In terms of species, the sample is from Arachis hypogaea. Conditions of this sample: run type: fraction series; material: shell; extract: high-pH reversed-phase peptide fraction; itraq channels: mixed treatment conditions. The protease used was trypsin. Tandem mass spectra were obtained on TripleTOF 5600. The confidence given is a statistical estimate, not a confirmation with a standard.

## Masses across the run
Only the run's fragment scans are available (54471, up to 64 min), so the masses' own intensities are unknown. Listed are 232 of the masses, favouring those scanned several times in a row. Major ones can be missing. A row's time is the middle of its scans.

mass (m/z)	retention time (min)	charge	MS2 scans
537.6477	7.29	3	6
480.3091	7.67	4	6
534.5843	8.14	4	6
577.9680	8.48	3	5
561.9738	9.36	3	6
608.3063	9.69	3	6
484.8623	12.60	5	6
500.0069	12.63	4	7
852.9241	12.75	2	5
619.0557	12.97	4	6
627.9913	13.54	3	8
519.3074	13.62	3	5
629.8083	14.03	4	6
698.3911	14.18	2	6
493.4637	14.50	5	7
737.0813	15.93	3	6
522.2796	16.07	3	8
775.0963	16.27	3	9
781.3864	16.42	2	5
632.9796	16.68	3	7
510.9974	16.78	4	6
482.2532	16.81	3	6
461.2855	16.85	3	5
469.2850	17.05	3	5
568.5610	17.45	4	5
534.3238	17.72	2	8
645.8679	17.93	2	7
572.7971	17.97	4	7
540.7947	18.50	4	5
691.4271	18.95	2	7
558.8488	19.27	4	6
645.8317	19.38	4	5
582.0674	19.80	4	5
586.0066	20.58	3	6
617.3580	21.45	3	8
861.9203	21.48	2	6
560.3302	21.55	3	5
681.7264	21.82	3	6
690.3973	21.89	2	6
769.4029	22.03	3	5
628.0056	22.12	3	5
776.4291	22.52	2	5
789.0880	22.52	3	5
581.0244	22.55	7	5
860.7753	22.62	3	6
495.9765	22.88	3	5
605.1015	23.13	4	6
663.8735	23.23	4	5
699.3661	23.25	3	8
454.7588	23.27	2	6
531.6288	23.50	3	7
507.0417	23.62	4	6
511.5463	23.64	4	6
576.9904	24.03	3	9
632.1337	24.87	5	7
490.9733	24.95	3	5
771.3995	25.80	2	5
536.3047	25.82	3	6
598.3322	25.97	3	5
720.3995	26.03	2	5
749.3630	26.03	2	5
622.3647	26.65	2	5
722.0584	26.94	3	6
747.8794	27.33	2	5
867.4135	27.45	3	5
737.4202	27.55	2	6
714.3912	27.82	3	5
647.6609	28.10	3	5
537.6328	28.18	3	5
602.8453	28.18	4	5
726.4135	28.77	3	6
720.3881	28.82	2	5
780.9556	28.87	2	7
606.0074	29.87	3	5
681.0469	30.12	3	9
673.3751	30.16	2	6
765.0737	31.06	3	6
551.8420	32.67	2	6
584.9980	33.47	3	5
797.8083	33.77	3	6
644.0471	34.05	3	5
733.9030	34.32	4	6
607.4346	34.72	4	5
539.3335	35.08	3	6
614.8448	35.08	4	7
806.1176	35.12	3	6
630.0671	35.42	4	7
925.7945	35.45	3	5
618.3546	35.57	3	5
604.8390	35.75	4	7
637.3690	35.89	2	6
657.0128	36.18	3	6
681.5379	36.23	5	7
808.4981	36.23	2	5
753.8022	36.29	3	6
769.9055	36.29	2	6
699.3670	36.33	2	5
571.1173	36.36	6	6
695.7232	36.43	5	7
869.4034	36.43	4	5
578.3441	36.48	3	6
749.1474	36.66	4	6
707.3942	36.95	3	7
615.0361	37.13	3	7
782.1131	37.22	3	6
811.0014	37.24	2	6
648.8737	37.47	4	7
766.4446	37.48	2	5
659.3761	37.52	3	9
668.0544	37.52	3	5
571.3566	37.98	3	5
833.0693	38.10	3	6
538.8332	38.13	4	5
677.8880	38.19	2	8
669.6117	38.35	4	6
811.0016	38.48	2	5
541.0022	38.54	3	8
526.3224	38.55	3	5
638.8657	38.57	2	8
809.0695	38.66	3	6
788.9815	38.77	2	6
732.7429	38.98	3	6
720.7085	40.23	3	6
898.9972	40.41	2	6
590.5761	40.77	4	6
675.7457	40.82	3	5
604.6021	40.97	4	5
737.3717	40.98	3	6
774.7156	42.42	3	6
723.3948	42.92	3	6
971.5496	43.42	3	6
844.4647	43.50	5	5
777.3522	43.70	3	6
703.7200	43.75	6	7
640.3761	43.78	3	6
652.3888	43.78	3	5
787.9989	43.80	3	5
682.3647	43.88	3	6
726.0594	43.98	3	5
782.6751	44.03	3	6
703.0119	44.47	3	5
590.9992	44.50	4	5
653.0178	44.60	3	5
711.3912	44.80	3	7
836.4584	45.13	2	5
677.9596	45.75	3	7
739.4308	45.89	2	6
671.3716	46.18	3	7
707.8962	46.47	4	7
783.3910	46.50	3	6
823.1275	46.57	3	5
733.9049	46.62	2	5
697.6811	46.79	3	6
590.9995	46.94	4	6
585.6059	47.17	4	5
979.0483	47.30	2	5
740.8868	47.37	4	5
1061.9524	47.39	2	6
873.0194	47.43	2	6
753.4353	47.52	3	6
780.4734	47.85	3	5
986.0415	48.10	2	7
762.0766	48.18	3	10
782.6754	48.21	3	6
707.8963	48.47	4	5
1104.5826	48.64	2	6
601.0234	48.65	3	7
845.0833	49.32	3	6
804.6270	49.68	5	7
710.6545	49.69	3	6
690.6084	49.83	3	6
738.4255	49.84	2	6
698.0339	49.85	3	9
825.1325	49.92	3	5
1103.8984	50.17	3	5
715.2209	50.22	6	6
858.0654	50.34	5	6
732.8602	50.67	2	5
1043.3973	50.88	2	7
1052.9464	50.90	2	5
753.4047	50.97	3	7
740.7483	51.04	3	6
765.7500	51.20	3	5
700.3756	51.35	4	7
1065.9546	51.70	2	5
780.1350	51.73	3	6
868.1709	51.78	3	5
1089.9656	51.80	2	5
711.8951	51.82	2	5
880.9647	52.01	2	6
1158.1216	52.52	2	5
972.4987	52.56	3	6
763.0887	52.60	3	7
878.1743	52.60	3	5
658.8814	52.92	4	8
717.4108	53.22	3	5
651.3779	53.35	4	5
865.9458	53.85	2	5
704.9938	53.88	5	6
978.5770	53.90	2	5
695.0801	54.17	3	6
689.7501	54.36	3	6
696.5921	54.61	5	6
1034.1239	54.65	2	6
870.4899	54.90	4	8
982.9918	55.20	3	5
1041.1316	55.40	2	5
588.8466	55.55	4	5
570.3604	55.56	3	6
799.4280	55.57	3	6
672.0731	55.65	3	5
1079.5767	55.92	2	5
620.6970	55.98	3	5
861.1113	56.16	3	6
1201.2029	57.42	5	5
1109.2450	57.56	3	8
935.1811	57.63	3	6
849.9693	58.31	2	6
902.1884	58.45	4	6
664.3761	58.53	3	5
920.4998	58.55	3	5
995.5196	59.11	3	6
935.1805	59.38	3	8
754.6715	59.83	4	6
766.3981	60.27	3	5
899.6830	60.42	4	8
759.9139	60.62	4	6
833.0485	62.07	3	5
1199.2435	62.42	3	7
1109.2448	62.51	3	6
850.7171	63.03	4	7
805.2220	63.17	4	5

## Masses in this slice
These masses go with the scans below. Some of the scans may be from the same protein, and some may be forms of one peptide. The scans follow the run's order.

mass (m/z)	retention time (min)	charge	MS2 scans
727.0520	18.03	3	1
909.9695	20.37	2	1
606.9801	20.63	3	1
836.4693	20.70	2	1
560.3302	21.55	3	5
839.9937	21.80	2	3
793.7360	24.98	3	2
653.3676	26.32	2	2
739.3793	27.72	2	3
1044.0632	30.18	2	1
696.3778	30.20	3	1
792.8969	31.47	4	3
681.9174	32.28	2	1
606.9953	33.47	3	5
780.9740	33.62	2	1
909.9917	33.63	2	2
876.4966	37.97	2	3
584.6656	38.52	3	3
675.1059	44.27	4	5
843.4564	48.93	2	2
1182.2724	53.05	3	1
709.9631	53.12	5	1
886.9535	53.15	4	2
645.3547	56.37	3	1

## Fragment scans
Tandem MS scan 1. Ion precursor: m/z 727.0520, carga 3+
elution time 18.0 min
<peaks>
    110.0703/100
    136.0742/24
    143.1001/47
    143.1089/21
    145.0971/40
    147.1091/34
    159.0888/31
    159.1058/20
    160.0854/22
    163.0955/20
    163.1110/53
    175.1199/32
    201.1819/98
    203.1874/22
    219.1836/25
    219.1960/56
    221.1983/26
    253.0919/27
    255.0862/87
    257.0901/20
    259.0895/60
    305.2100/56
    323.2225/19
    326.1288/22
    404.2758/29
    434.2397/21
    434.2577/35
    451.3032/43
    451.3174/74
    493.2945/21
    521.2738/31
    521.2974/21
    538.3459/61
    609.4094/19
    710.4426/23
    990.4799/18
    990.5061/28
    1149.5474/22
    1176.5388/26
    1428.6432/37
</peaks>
Proposed peptide: (+304.21)-ESPEEGGWHDLVSK(+304.21) picked at isotope +1 - firm
Peaks accounted for: 451.3174 [y1] | 538.3459 [y2] | 434.2577 [b1] | 521.2974 [b2] | 990.4799 [b7] | 1176.5388 [b8] | 1428.6432 [b10] | 493.2945 [a2] | 110.0703 [immonium H] | 159.0888 [immonium W]

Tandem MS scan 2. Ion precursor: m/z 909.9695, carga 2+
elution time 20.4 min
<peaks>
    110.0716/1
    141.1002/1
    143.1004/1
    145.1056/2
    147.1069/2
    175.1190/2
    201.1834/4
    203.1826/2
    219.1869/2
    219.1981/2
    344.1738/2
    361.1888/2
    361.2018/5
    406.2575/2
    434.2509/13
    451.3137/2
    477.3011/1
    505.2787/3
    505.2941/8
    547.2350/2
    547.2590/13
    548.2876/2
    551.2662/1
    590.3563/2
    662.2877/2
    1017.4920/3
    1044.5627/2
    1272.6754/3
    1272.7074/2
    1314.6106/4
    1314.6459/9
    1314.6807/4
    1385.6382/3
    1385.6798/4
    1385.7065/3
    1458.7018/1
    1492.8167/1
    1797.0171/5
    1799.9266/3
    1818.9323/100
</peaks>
Proposed peptide: (+304.21)-EAPTVNQIDGEWR - firm
Peaks accounted for: 175.1190 [y1] | 361.2018 [y2] | 547.2590 [y4] | 662.2877 [y5] | 1017.4920 [y8] | 1314.6459 [y11] | 1385.6798 [y12] | 434.2509 [b1] | 505.2941 [b2] | 1044.5627 [b7] | 1272.6754 [b9] | 344.1738 [y2-NH3] | 406.2575 [a1] | 477.3011 [a2] | 1818.9323 [precursor]

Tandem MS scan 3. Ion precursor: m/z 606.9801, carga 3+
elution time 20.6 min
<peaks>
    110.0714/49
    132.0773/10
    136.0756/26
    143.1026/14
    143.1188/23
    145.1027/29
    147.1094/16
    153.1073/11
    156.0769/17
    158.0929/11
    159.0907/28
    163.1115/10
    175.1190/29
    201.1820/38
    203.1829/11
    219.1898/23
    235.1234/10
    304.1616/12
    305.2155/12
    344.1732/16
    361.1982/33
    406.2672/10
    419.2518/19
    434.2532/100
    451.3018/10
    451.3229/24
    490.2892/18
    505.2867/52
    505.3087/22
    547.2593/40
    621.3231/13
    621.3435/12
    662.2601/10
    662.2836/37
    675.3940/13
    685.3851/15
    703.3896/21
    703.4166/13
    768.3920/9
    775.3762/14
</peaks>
The same neutral mass as scan 2, at another charge and at about the same time. The peaks in common include scan 2's b1, b2, y1, y2, y4 and y5.
Proposed peptide: (+304.21)-EAPTVNQIDGEWR - firm
Peaks accounted for: 175.1190 [y1] | 361.1982 [y2] | 547.2593 [y4] | 662.2836 [y5] | 775.3762 [y6] | 434.2532 [b1] | 505.2867 [b2] | 703.3896 [b4] | 158.0929 [y1-NH3] | 344.1732 [y2-NH3] | 685.3851 [b4-H2O] | 406.2672 [a1] | 675.3940 [a4] | 159.0907 [immonium W]

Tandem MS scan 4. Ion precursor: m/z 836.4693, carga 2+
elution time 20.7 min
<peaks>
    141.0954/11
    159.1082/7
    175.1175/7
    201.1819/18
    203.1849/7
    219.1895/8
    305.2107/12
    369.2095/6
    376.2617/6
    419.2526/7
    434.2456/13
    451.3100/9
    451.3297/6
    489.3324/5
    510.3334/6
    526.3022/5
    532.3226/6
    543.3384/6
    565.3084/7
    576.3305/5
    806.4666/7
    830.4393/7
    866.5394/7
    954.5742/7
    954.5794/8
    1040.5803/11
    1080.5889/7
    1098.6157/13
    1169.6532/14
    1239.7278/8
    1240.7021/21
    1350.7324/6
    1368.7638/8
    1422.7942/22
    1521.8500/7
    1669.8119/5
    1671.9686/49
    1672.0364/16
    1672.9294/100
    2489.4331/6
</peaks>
Proposed peptide: (+304.21)-NLHSVVSGAALSVN - good
Peaks accounted for: 419.2526 [b1] | 954.5742 [b6] | 1098.6157 [b8] | 1169.6532 [b9] | 1240.7021 [b10] | 1080.5889 [b8-H2O] | 576.3305 [b9-H2O^2+] | 1422.7942 [b12-H2O] | 1521.8500 [b13-H2O] | 305.2107 [tag ion]

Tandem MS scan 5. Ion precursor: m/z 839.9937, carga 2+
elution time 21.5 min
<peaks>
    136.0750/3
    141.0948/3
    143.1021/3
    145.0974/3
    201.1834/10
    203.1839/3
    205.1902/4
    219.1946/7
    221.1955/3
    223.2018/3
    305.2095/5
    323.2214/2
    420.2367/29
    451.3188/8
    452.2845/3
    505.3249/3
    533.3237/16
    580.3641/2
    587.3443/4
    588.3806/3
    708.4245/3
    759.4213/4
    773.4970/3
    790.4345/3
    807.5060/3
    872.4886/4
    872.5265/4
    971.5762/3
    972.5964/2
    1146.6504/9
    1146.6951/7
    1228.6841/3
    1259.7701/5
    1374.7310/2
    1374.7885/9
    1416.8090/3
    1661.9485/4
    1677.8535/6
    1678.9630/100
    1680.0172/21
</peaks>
Proposed peptide: (+304.21)-DLPELVQEK(+304.21) - firm
Peaks accounted for: 451.3188 [y1] | 580.3641 [y2] | 708.4245 [y3] | 1146.6504 [y7] | 1259.7701 [y8] | 420.2367 [b1] | 533.3237 [b2] | 759.4213 [b4] | 872.4886 [b5] | 971.5762 [b6] | 1228.6841 [b8] | 452.2845 [y5-NH3^2+] | 505.3249 [a2]

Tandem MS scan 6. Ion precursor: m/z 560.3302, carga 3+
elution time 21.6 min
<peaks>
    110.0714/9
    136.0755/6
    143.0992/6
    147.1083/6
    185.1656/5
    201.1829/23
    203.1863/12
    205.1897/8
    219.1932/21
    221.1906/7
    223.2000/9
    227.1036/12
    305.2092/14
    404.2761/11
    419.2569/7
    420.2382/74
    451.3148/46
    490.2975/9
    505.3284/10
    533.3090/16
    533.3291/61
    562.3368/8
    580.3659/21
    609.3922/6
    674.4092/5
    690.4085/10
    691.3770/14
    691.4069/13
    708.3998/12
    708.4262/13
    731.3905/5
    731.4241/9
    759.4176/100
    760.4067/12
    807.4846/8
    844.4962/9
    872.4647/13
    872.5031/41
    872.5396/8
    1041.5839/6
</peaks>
The same neutral mass as scan 5, at another charge and at about the same time. Recurring here: that scan's b1, b2, b4, b5, y1, y2 and y3.
Proposed peptide: (+304.21)-DLPELVQEK(+304.21) - firm
Peaks accounted for: 451.3148 [y1] | 580.3659 [y2] | 708.4262 [y3] | 807.4846 [y4] | 420.2382 [b1] | 533.3291 [b2] | 759.4176 [b4] | 872.5031 [b5] | 690.4085 [y3-H2O] | 505.3284 [a2] | 731.4241 [a4] | 227.1036 [internal PE]

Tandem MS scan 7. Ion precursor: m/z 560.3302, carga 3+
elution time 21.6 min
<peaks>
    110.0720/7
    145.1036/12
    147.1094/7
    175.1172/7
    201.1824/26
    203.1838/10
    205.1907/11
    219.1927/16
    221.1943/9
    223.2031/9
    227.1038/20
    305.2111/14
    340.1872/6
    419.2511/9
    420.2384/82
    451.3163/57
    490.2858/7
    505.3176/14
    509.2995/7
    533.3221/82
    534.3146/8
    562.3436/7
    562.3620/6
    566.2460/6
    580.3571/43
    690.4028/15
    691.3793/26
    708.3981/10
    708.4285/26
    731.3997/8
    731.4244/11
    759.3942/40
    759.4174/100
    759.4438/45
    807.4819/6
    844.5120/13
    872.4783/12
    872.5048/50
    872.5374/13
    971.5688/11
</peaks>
The same precursor as scan 6 and at about the same time. Shared peaks include scan 6's b1, b2, b4, b5, y1, y2 and y4.
Proposed peptide: (+304.21)-DLPELVQEK(+304.21) - firm
Peaks accounted for: 451.3163 [y1] | 580.3571 [y2] | 807.4819 [y4] | 420.2384 [b1] | 533.3221 [b2] | 759.4174 [b4] | 872.5048 [b5] | 971.5688 [b6] | 562.3436 [y2-H2O] | 690.4028 [y3-H2O] | 731.4244 [a4] | 227.1038 [internal PE] | 340.1872 [internal LPE] | 305.2111 [tag ion]

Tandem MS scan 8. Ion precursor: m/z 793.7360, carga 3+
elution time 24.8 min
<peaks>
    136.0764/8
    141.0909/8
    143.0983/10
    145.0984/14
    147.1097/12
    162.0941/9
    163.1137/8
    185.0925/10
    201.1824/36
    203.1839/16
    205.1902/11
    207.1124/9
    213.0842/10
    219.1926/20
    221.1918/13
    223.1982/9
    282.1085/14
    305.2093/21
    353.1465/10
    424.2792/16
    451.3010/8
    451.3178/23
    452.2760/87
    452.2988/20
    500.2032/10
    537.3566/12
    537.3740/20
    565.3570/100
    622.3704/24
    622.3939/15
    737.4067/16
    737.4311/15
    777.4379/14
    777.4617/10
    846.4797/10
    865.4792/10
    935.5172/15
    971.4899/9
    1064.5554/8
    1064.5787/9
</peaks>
Proposed peptide: (+304.21)-FLPDSAETQDSFDGNK(+304.21) - firm
Peaks accounted for: 451.3178 [y1] | 622.3939 [y3] | 737.4067 [y4] | 452.2760 [b1] | 565.3570 [b2] | 777.4379 [b4] | 935.5172 [b6] | 1064.5554 [b7] | 846.4797 [b5-H2O] | 424.2792 [a1] | 537.3740 [a2] | 185.0925 [internal PD-CO] | 213.0842 [internal PD] | 305.2093 [tag ion]

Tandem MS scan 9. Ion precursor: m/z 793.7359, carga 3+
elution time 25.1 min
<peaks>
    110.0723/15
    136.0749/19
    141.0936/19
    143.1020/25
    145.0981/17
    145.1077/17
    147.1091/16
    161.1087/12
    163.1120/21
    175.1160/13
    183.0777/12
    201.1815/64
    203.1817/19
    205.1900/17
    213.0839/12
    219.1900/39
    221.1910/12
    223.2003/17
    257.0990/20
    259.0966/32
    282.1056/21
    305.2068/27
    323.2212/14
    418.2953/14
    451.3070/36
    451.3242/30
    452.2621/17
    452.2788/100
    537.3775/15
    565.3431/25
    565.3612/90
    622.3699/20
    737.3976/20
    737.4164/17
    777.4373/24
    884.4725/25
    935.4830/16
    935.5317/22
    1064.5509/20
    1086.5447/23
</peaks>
Same precursor as scan 8 and at about the same time. Shared peaks include scan 8's b1, b2, b4, b6, b7, y1 and y4.
Proposed peptide: (+304.21)-FLPDSAETQDSFDGNK(+304.21) - firm
Peaks accounted for: 451.3242 [y1] | 737.4164 [y4] | 884.4725 [y5] | 1086.5447 [y7] | 452.2788 [b1] | 565.3612 [b2] | 777.4373 [b4] | 935.5317 [b6] | 1064.5509 [b7] | 537.3775 [a2]

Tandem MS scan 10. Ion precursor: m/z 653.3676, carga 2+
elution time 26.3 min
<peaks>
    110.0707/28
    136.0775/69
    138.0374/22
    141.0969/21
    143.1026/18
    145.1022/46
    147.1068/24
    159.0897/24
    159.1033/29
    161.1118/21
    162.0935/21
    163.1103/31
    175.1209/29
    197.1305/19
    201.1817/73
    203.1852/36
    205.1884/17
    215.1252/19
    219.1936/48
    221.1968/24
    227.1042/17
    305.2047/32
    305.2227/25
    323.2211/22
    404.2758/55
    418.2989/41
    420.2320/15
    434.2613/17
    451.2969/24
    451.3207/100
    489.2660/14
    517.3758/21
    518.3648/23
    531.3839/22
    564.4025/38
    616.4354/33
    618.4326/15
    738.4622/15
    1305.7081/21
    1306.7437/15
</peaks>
Proposed peptide: none found

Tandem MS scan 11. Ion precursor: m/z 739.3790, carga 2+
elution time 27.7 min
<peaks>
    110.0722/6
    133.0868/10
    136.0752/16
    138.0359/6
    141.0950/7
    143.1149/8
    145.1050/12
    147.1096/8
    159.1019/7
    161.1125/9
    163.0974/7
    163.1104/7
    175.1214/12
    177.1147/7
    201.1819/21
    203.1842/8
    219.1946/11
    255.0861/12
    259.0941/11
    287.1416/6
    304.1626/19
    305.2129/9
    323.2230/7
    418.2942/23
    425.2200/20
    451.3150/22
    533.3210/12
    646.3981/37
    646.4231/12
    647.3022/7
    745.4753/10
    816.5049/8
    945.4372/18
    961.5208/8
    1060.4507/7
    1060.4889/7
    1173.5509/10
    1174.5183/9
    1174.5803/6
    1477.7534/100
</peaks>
Proposed peptide: (+304.21)-IDYIEDSYR - firm
Peaks accounted for: 175.1214 [y1] | 425.2200 [y3] | 945.4372 [y7] | 1060.4507 [y8] | 418.2942 [b1] | 533.3210 [b2] | 1477.7534 [precursor] | 136.0752 [immonium Y] | 305.2129 [tag ion]

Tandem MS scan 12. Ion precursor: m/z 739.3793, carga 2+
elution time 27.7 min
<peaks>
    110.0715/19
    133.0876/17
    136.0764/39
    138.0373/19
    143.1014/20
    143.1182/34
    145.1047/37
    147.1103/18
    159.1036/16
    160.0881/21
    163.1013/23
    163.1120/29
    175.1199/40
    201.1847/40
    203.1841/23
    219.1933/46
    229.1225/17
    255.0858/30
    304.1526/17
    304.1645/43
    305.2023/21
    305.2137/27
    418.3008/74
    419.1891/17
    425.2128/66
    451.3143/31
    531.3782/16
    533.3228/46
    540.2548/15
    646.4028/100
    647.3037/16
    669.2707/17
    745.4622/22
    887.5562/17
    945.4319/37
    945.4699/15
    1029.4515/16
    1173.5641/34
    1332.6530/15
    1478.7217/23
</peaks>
The same precursor as scan 11 and at about the same time. Recurring here: scan 11's b1, b2, y1, y3 and y7.
Proposed peptide: (+304.21)-IDYIEDSYR - firm
Peaks accounted for: 175.1199 [y1] | 425.2128 [y3] | 669.2707 [y5] | 945.4319 [y7] | 418.3008 [b1] | 533.3228 [b2] | 136.0764 [immonium Y] | 305.2137 [tag ion]

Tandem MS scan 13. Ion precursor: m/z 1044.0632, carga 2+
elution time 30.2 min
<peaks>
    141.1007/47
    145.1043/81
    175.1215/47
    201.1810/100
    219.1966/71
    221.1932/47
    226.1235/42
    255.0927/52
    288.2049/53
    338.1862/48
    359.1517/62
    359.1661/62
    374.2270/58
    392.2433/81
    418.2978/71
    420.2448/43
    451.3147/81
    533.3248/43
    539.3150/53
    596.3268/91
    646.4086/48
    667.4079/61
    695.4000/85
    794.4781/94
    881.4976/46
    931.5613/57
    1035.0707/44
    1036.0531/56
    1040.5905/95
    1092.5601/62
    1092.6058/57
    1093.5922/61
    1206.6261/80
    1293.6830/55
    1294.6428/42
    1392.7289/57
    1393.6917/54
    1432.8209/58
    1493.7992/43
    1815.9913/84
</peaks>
Proposed peptide: (+304.21)-SFGVVSNPNLLSTEYR - firm
Peaks accounted for: 175.1215 [y1] | 338.1862 [y2] | 1092.5601 [y9] | 1392.7289 [y12] | 392.2433 [b1] | 539.3150 [b2] | 596.3268 [b3] | 695.4000 [b4] | 794.4781 [b5] | 881.4976 [b6] | 1092.6058 [b8] | 1206.6261 [b9] | 1432.8209 [b11] | 667.4079 [a4] | 1035.0707 [precursor-H2O^2+]

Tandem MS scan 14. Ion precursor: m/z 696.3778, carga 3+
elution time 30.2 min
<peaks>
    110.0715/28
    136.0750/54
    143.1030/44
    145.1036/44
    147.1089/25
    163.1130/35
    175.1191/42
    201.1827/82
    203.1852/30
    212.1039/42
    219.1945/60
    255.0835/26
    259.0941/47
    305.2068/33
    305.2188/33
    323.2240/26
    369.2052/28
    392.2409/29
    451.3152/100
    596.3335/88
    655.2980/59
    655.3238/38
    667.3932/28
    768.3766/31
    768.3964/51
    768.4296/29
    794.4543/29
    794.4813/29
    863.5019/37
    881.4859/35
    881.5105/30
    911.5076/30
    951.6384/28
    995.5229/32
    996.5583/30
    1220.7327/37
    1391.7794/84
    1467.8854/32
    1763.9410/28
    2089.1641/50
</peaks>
The same neutral mass as scan 13, at another charge and at about the same time. Recurring here: scan 13's b1, b3, b5, b6 and y1.
Proposed peptide: (+304.21)-SFGVVSNPNLLSTEYR - firm
Peaks accounted for: 175.1191 [y1] | 655.2980 [y5] | 768.3964 [y6] | 881.4859 [y7] | 995.5229 [y8] | 392.2409 [b1] | 596.3335 [b3] | 794.4813 [b5] | 881.5105 [b6] | 863.5019 [b6-H2O] | 136.0750 [immonium Y]

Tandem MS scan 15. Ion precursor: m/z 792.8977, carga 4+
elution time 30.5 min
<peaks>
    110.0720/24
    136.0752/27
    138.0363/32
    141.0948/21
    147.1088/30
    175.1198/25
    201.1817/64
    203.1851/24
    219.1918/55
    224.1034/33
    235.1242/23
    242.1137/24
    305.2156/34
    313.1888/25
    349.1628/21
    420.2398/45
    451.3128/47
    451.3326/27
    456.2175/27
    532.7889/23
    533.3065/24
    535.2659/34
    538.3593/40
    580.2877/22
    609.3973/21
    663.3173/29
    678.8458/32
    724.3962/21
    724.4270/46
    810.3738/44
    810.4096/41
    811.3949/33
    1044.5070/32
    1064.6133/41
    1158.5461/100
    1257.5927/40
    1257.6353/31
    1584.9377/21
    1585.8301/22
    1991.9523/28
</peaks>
Proposed peptide: (+304.21)-N(+0.98)N(+0.98)AGFPHNVVFDEDEIPSGVDASK(+304.21) - firm
Peaks accounted for: 451.3128 [y1] | 538.3593 [y2] | 609.3973 [y3] | 724.4270 [y4] | 532.7889 [y8^2+] | 420.2398 [b1] | 535.2659 [b2] | 663.3173 [b4] | 810.4096 [b5] | 1044.5070 [b7] | 1158.5461 [b8] | 1257.6353 [b9] | 678.8458 [b10^2+] | 224.1034 [internal PSG-H2O] | 242.1137 [internal PSG] | 313.1888 [internal NVV] | 349.1628 [internal PHN] | 110.0720 [immonium H] | 305.2156 [tag ion]

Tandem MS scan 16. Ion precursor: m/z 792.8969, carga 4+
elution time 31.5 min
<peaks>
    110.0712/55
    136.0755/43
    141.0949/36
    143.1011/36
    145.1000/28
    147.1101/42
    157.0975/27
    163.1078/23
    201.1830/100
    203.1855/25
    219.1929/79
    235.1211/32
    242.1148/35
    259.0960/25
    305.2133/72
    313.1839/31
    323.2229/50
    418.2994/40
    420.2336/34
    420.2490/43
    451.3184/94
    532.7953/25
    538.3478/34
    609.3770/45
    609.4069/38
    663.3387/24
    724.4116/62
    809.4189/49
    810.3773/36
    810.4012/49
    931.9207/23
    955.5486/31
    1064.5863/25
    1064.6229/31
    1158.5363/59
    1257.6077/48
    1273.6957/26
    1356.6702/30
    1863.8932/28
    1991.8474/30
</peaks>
Same precursor as scan 15. A modification may sit on another residue here, which would move the fragments between the two sites. Shared peaks include that scan's b1, b8, b9, y1, y2, y4 and y8^2+.
Proposed peptide: (+304.21)-N(+0.98)NAGFPHN(+0.98)VVFDEDEIPSGVDASK(+304.21) - tentative; (+304.21)-N(+0.98)N(+0.98)AGFPHNVVFDEDEIPSGVDASK(+304.21) - speculative
Too few site-determining ions to place the modification firmly.
Peaks accounted for (top candidate): 451.3184 [y1] | 538.3478 [y2] | 609.3770 [y3] | 724.4116 [y4] | 1064.5863 [y8] | 532.7953 [y8^2+] | 420.2336 [b1] | 809.4189 [b5] | 1158.5363 [b8] | 1257.6077 [b9] | 1356.6702 [b10] | 931.9207 [b14^2+] | 1991.8474 [b15] | 110.0712 [immonium H] | 305.2133 [tag ion]

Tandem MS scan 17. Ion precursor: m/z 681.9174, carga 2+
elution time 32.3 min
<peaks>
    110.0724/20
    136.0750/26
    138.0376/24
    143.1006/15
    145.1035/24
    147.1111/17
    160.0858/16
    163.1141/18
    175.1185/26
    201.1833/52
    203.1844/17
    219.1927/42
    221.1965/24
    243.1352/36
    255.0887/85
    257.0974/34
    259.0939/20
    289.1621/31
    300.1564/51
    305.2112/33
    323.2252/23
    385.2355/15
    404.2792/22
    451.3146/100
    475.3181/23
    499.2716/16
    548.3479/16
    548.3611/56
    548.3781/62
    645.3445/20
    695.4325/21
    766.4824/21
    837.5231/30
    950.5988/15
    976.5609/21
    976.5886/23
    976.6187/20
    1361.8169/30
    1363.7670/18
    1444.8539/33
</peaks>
Proposed peptide: IEGLLAAFPK(+304.21) - firm
Peaks accounted for: 451.3146 [y1] | 548.3781 [y2] | 695.4325 [y3] | 766.4824 [y4] | 837.5231 [y5] | 950.5988 [y6] | 243.1352 [b2] | 300.1564 [b3] | 305.2112 [tag ion]

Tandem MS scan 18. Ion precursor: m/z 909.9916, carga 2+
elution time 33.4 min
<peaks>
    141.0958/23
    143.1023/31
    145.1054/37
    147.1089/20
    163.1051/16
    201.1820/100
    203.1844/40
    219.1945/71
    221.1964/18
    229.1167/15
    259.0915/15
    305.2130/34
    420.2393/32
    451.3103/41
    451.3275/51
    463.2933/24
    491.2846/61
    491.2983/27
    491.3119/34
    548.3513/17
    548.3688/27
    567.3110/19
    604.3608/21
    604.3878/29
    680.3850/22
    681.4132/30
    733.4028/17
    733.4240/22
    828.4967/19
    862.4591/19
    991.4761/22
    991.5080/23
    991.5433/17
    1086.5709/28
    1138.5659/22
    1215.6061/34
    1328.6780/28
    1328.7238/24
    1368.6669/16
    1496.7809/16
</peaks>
Proposed peptide: (+304.21)-WLEEEFTEK(+304.21) - firm
Peaks accounted for: 451.3103 [y1] | 681.4132 [y3] | 1086.5709 [y6] | 1215.6061 [y7] | 1328.6780 [y8] | 491.2983 [b1] | 604.3878 [b2] | 733.4240 [b3] | 862.4591 [b4] | 991.5080 [b5] | 1138.5659 [b6] | 1368.6669 [b8] | 463.2933 [a1] | 305.2130 [tag ion]

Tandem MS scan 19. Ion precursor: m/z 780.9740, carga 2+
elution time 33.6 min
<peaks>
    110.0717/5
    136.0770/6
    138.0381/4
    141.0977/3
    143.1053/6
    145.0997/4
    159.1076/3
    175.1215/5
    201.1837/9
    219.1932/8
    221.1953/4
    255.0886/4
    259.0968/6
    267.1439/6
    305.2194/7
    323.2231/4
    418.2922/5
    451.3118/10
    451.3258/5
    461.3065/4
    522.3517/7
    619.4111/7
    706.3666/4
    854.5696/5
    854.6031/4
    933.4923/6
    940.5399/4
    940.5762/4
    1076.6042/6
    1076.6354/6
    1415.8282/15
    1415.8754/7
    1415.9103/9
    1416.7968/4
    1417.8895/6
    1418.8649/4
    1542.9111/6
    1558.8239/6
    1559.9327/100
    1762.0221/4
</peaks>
Proposed peptide: unidentified

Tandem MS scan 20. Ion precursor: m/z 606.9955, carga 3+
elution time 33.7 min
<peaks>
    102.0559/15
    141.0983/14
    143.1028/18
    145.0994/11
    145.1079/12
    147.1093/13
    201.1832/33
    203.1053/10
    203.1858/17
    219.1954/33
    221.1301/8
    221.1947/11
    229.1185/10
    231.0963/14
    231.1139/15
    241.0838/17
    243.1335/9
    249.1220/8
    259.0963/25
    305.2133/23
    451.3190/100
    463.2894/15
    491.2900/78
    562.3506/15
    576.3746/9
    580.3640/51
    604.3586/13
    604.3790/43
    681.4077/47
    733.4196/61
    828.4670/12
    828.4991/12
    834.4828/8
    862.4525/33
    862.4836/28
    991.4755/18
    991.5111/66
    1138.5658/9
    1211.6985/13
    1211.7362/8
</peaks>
Same neutral mass as scan 18, in a different charge state and at about the same time. Shared peaks include scan 18's b1, b2, b3, b4, b5, b6, y1 and y3.
Proposed peptide: (+304.21)-WLEEEFTEK(+304.21) - firm
Peaks accounted for: 451.3190 [y1] | 580.3640 [y2] | 681.4077 [y3] | 828.4670 [y4] | 491.2900 [b1] | 604.3790 [b2] | 733.4196 [b3] | 862.4525 [b4] | 991.5111 [b5] | 1138.5658 [b6] | 562.3506 [y2-H2O] | 463.2894 [a1] | 576.3746 [a2] | 221.1301 [internal FT-CO] | 231.0963 [internal TE] | 231.1139 [internal FT-H2O] | 243.1335 [internal LE] | 249.1220 [internal FT] | 102.0559 [immonium E] | 305.2133 [tag ion]

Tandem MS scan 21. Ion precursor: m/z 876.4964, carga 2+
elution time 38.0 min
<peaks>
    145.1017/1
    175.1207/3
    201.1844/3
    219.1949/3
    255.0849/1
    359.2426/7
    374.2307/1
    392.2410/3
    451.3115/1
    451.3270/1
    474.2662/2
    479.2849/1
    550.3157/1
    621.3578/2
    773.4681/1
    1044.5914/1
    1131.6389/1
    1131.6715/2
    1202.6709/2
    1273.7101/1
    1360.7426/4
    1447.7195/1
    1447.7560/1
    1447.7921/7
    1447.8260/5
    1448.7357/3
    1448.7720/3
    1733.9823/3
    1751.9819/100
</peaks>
Proposed peptide: (+304.21)-SSAASTAVSIVDAIR - firm
Peaks accounted for: 175.1207 [y1] | 359.2426 [y3] | 474.2662 [y4] | 1044.5914 [y10] | 1131.6389 [y11] | 1202.6709 [y12] | 1273.7101 [y13] | 1360.7426 [y14] | 392.2410 [b1] | 479.2849 [b2] | 550.3157 [b3] | 621.3578 [b4] | 1751.9819 [precursor]

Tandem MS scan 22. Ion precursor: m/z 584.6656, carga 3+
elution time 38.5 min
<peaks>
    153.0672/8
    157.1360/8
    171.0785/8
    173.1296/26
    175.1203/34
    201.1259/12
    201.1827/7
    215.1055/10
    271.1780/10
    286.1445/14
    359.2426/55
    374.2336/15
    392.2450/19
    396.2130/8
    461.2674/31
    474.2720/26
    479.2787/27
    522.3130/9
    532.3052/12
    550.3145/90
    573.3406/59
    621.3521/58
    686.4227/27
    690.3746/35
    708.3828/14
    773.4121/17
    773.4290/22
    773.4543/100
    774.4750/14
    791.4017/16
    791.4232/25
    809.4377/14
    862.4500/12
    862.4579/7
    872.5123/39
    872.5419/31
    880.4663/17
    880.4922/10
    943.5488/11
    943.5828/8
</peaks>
The same neutral mass as scan 21, in a different charge state. Recurring here: scan 21's b1, b2, b3, b4, y1, y3 and y4.
Proposed peptide: (+304.21)-SSAASTAVSIVDAIR - firm
Peaks accounted for: 175.1203 [y1] | 359.2426 [y3] | 474.2720 [y4] | 573.3406 [y5] | 686.4227 [y6] | 773.4543 [y7] | 872.5123 [y8] | 943.5488 [y9] | 392.2450 [b1] | 479.2787 [b2] | 550.3145 [b3] | 621.3521 [b4] | 708.3828 [b5] | 809.4377 [b6] | 880.4663 [b7] | 271.1780 [y2-NH3] | 461.2674 [b2-H2O] | 532.3052 [b3-H2O] | 690.3746 [b5-H2O] | 791.4232 [b6-H2O] | 862.4579 [b7-H2O] | 522.3130 [a3] | 173.1296 [internal SI-CO] | 201.1259 [internal SI] | 215.1055 [internal VD]

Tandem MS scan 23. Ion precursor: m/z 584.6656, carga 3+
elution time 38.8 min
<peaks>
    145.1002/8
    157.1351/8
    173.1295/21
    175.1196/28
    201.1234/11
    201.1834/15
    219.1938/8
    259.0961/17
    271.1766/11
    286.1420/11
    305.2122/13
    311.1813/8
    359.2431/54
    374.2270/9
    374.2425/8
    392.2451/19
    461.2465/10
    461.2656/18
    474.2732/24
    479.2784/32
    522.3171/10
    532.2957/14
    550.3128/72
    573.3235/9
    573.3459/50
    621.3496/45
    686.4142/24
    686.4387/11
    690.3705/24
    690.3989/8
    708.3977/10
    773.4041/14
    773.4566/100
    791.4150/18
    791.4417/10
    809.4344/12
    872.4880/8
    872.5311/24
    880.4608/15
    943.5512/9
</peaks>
Same precursor as scan 22 and at about the same time. Shared peaks include scan 22's y1, y3, y4, y5, y6, y7, y8 and y9.
Proposed peptide: (+304.21)-SSAASTAVSIVDAIR - firm
Peaks accounted for: 175.1196 [y1] | 359.2431 [y3] | 474.2732 [y4] | 573.3459 [y5] | 686.4142 [y6] | 773.4566 [y7] | 872.5311 [y8] | 943.5512 [y9] | 392.2451 [b1] | 479.2784 [b2] | 550.3128 [b3] | 621.3496 [b4] | 809.4344 [b6] | 880.4608 [b7] | 271.1766 [y2-NH3] | 461.2656 [b2-H2O] | 532.2957 [b3-H2O] | 690.3705 [b5-H2O] | 791.4150 [b6-H2O] | 522.3171 [a3] | 173.1295 [internal SI-CO] | 201.1234 [internal SI] | 286.1420 [internal VDA] | 305.2122 [tag ion]

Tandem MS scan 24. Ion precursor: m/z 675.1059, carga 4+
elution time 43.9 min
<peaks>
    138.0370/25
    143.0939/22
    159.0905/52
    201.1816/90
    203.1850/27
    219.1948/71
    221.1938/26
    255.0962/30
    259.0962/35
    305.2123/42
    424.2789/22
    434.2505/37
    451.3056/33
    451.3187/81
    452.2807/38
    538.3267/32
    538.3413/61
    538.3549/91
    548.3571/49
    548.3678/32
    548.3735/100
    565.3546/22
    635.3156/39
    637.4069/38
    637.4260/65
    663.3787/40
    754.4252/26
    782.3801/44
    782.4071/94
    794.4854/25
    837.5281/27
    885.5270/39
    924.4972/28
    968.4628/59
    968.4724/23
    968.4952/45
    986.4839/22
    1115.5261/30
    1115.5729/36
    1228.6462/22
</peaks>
Proposed peptide: (+304.21)-EGSGFWFLSTGGDSQSLVSK(+304.21) - good
Peaks accounted for: 451.3187 [y1] | 538.3549 [y2] | 637.4260 [y3] | 837.5281 [y5] | 434.2505 [b1] | 782.4071 [b5] | 968.4724 [b6] | 1115.5261 [b7] | 1228.6462 [b8] | 159.0905 [immonium W] | 305.2123 [tag ion]

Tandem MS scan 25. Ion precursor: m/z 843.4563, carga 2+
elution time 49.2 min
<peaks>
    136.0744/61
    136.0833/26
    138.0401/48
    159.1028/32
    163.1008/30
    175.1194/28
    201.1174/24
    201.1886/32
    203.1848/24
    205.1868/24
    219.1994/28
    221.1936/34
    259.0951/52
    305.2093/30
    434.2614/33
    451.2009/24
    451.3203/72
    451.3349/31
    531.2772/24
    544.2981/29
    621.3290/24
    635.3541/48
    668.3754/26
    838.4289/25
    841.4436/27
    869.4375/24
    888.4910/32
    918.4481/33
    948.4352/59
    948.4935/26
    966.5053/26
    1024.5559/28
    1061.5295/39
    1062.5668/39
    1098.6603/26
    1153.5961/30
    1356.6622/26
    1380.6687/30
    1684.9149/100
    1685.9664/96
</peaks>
Proposed peptide: none found

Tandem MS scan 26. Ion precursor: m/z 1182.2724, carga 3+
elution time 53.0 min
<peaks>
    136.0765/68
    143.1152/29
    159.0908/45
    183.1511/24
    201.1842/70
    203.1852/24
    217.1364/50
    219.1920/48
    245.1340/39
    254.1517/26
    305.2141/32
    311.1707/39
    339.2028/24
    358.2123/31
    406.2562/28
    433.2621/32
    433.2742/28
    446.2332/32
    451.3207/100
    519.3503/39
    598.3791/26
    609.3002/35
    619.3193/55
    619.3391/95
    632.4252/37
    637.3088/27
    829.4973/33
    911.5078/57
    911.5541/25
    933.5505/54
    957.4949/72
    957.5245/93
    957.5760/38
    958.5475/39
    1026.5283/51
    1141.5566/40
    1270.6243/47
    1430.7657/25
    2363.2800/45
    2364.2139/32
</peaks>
Proposed peptide: (+304.21)-QGEPLQPGVGYYVWPLWEDN(+0.98)GGLTLGHTR - good
Peaks accounted for: 911.5078 [y9] | 1026.5283 [y10] | 1141.5566 [y11] | 1270.6243 [y12] | 433.2742 [b1] | 619.3391 [b3] | 957.5245 [b6] | 1430.7657 [b11] | 254.1517 [internal PGV] | 311.1707 [internal PGVG] | 339.2028 [internal PLQ] | 136.0765 [immonium Y] | 159.0908 [immonium W] | 305.2141 [tag ion]

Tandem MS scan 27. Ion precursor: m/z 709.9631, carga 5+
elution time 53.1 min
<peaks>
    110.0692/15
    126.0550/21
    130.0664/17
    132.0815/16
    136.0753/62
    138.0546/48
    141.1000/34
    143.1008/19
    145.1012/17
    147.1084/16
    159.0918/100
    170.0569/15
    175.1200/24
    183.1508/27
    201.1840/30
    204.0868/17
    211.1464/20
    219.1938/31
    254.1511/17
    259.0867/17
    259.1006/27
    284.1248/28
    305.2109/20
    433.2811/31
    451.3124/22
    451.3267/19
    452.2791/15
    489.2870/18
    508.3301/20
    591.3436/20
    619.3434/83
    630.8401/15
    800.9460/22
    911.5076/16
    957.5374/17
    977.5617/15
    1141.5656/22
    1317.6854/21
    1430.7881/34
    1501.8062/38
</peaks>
Proposed peptide: no reliable match

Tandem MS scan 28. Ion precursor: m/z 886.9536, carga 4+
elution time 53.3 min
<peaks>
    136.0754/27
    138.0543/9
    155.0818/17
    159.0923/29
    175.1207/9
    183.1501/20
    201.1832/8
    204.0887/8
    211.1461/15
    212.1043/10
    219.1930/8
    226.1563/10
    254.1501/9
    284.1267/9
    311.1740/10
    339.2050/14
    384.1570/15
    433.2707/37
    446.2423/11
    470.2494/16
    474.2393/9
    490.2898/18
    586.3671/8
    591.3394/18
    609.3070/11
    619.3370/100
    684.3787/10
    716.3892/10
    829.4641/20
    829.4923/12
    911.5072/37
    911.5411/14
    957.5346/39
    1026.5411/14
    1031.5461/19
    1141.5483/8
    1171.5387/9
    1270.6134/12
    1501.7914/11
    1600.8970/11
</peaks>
The same neutral mass as scan 26, at another charge and at about the same time. Shared peaks include that scan's b1, b3, b6, y9, y10, y11 and y12.
Proposed peptide: (+304.21)-QGEPLQPGVGYYVWPLWEDN(+0.98)GGLTLGHTR - good
Peaks accounted for: 175.1207 [y1] | 470.2494 [y4] | 684.3787 [y6] | 911.5072 [y9] | 1026.5411 [y10] | 1141.5483 [y11] | 1270.6134 [y12] | 433.2707 [b1] | 490.2898 [b2] | 619.3370 [b3] | 716.3892 [b4] | 829.4641 [b5] | 957.5346 [b6] | 591.3394 [a3] | 155.0818 [internal PG] | 183.1501 [internal PL-CO] | 211.1461 [internal PL] | 254.1501 [internal PGV] | 284.1267 [internal GEP] | 311.1740 [internal PGVG] | 339.2050 [internal PLQ] | 384.1570 [internal GYY] | 474.2393 [internal PGVGY] | 136.0754 [immonium Y] | 159.0923 [immonium W]

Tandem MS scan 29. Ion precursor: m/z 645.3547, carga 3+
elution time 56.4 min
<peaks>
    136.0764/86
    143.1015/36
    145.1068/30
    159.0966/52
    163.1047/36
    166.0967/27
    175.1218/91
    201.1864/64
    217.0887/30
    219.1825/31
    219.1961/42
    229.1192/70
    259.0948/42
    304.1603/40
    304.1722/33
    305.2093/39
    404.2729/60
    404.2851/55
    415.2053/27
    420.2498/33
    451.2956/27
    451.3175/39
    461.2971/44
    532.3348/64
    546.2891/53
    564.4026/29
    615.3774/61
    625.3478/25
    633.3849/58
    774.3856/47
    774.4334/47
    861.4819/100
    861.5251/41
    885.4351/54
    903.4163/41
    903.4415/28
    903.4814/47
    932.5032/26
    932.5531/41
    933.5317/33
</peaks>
Proposed peptide: (+304.21)-VGATLDAVEEVIEER - firm
Peaks accounted for: 175.1218 [y1] | 304.1603 [y2] | 546.2891 [y4] | 774.3856 [y6] | 903.4415 [y7] | 404.2851 [b1] | 461.2971 [b2] | 532.3348 [b3] | 633.3849 [b4] | 861.4819 [b6] | 932.5531 [b7] | 885.4351 [y7-H2O] | 615.3774 [b4-H2O] | 229.1192 [internal LD] | 305.2093 [tag ion]

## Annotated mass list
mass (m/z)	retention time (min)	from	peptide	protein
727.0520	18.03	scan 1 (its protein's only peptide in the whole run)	(+304.21)-ESPEEGGWHDLVSK(+304.21) picked at isotope +1	DNA-directed RNA polymerase subunit beta (A0A445BBG2) (rests on one peptide)
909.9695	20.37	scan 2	(+304.21)-EAPTVNQIDGEWR	Coatomer subunit delta (A0A445BEC7)
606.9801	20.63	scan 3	(+304.21)-EAPTVNQIDGEWR	Coatomer subunit delta (A0A445BEC7)
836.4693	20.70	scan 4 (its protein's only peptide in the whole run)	(+304.21)-NLHSVVSGAALSVN	Uncharacterized protein (A0A445DKA3) (rests on one peptide)
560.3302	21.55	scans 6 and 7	(+304.21)-DLPELVQEK(+304.21)	Low-temperature-induced 65 kDa protein (A0A445BG34)
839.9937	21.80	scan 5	(+304.21)-DLPELVQEK(+304.21)	Low-temperature-induced 65 kDa protein (A0A445BG34)
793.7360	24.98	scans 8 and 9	(+304.21)-FLPDSAETQDSFDGNK(+304.21)	Low-temperature-induced 65 kDa protein (A0A445BG34)
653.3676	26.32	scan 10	unassigned	-
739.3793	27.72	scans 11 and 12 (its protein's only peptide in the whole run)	(+304.21)-IDYIEDSYR	RanBP2-type domain-containing protein (A0A445DXM9) (rests on one peptide)
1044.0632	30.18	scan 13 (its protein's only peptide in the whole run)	(+304.21)-SFGVVSNPNLLSTEYR	Nucleolar protein 16 (A0A445CMH4) (rests on one peptide)
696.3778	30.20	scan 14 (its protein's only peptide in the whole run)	(+304.21)-SFGVVSNPNLLSTEYR	Nucleolar protein 16 (A0A445CMH4) (rests on one peptide)
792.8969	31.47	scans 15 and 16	(+304.21)-N(+0.98)N(+0.98)AGFPHNVVFDEDEIPSGVDASK(+304.21)	Plastocyanin (A0A444YDW8)
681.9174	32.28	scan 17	IEGLLAAFPK(+304.21)	Coatomer subunit delta (A0A445BEC7)
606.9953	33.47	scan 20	(+304.21)-WLEEEFTEK(+304.21)	Malate dehydrogenase [NADP], chloroplastic (A0A444XRL1)
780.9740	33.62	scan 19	unassigned	-
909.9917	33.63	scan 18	(+304.21)-WLEEEFTEK(+304.21)	Malate dehydrogenase [NADP], chloroplastic (A0A444XRL1)
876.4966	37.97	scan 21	(+304.21)-SSAASTAVSIVDAIR	Malate dehydrogenase [NADP], chloroplastic (A0A444XRL1)
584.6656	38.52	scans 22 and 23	(+304.21)-SSAASTAVSIVDAIR	Malate dehydrogenase [NADP], chloroplastic (A0A444XRL1)
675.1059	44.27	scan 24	(+304.21)-EGSGFWFLSTGGDSQSLVSK(+304.21)	Uncharacterized protein (A0A445D4P4)
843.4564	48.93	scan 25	unassigned	-
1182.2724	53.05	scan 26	(+304.21)-QGEPLQPGVGYYVWPLWEDN(+0.98)GGLTLGHTR	Uncharacterized protein (A0A445D4P4)
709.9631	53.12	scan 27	unassigned	-
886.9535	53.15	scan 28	(+304.21)-QGEPLQPGVGYYVWPLWEDN(+0.98)GGLTLGHTR	Uncharacterized protein (A0A445D4P4)
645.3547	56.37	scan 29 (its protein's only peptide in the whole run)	(+304.21)-VGATLDAVEEVIEER	Uncharacterized protein (A0A445EUB2) (rests on one peptide)

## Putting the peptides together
- Scans 2, 3 and 17: 2 peptides of Coatomer subunit delta (Ahy_A09g041969, A0A445BEC7). These scans cover residues 29-38 and 435-447 of its 529 residues.
- Scans 5, 6, 7, 8 and 9: 2 peptides of Low-temperature-induced 65 kDa protein (Ahy_A09g042483, A0A445BG34). These scans cover residues 352-367 and 396-404 of its 676 residues.
- Scans 18, 20, 21, 22 and 23: 2 peptides of Malate dehydrogenase [NADP], chloroplastic (Ahy_B09g098555, A0A444XRL1). These scans cover residues 304-312 and 327-341 of its 439 residues.
- Scans 24, 26 and 28: 2 peptides of Uncharacterized protein (Ahy_A05g023646, A0A445D4P4). These scans cover residues 34-62 and 118-137 of its 210 residues.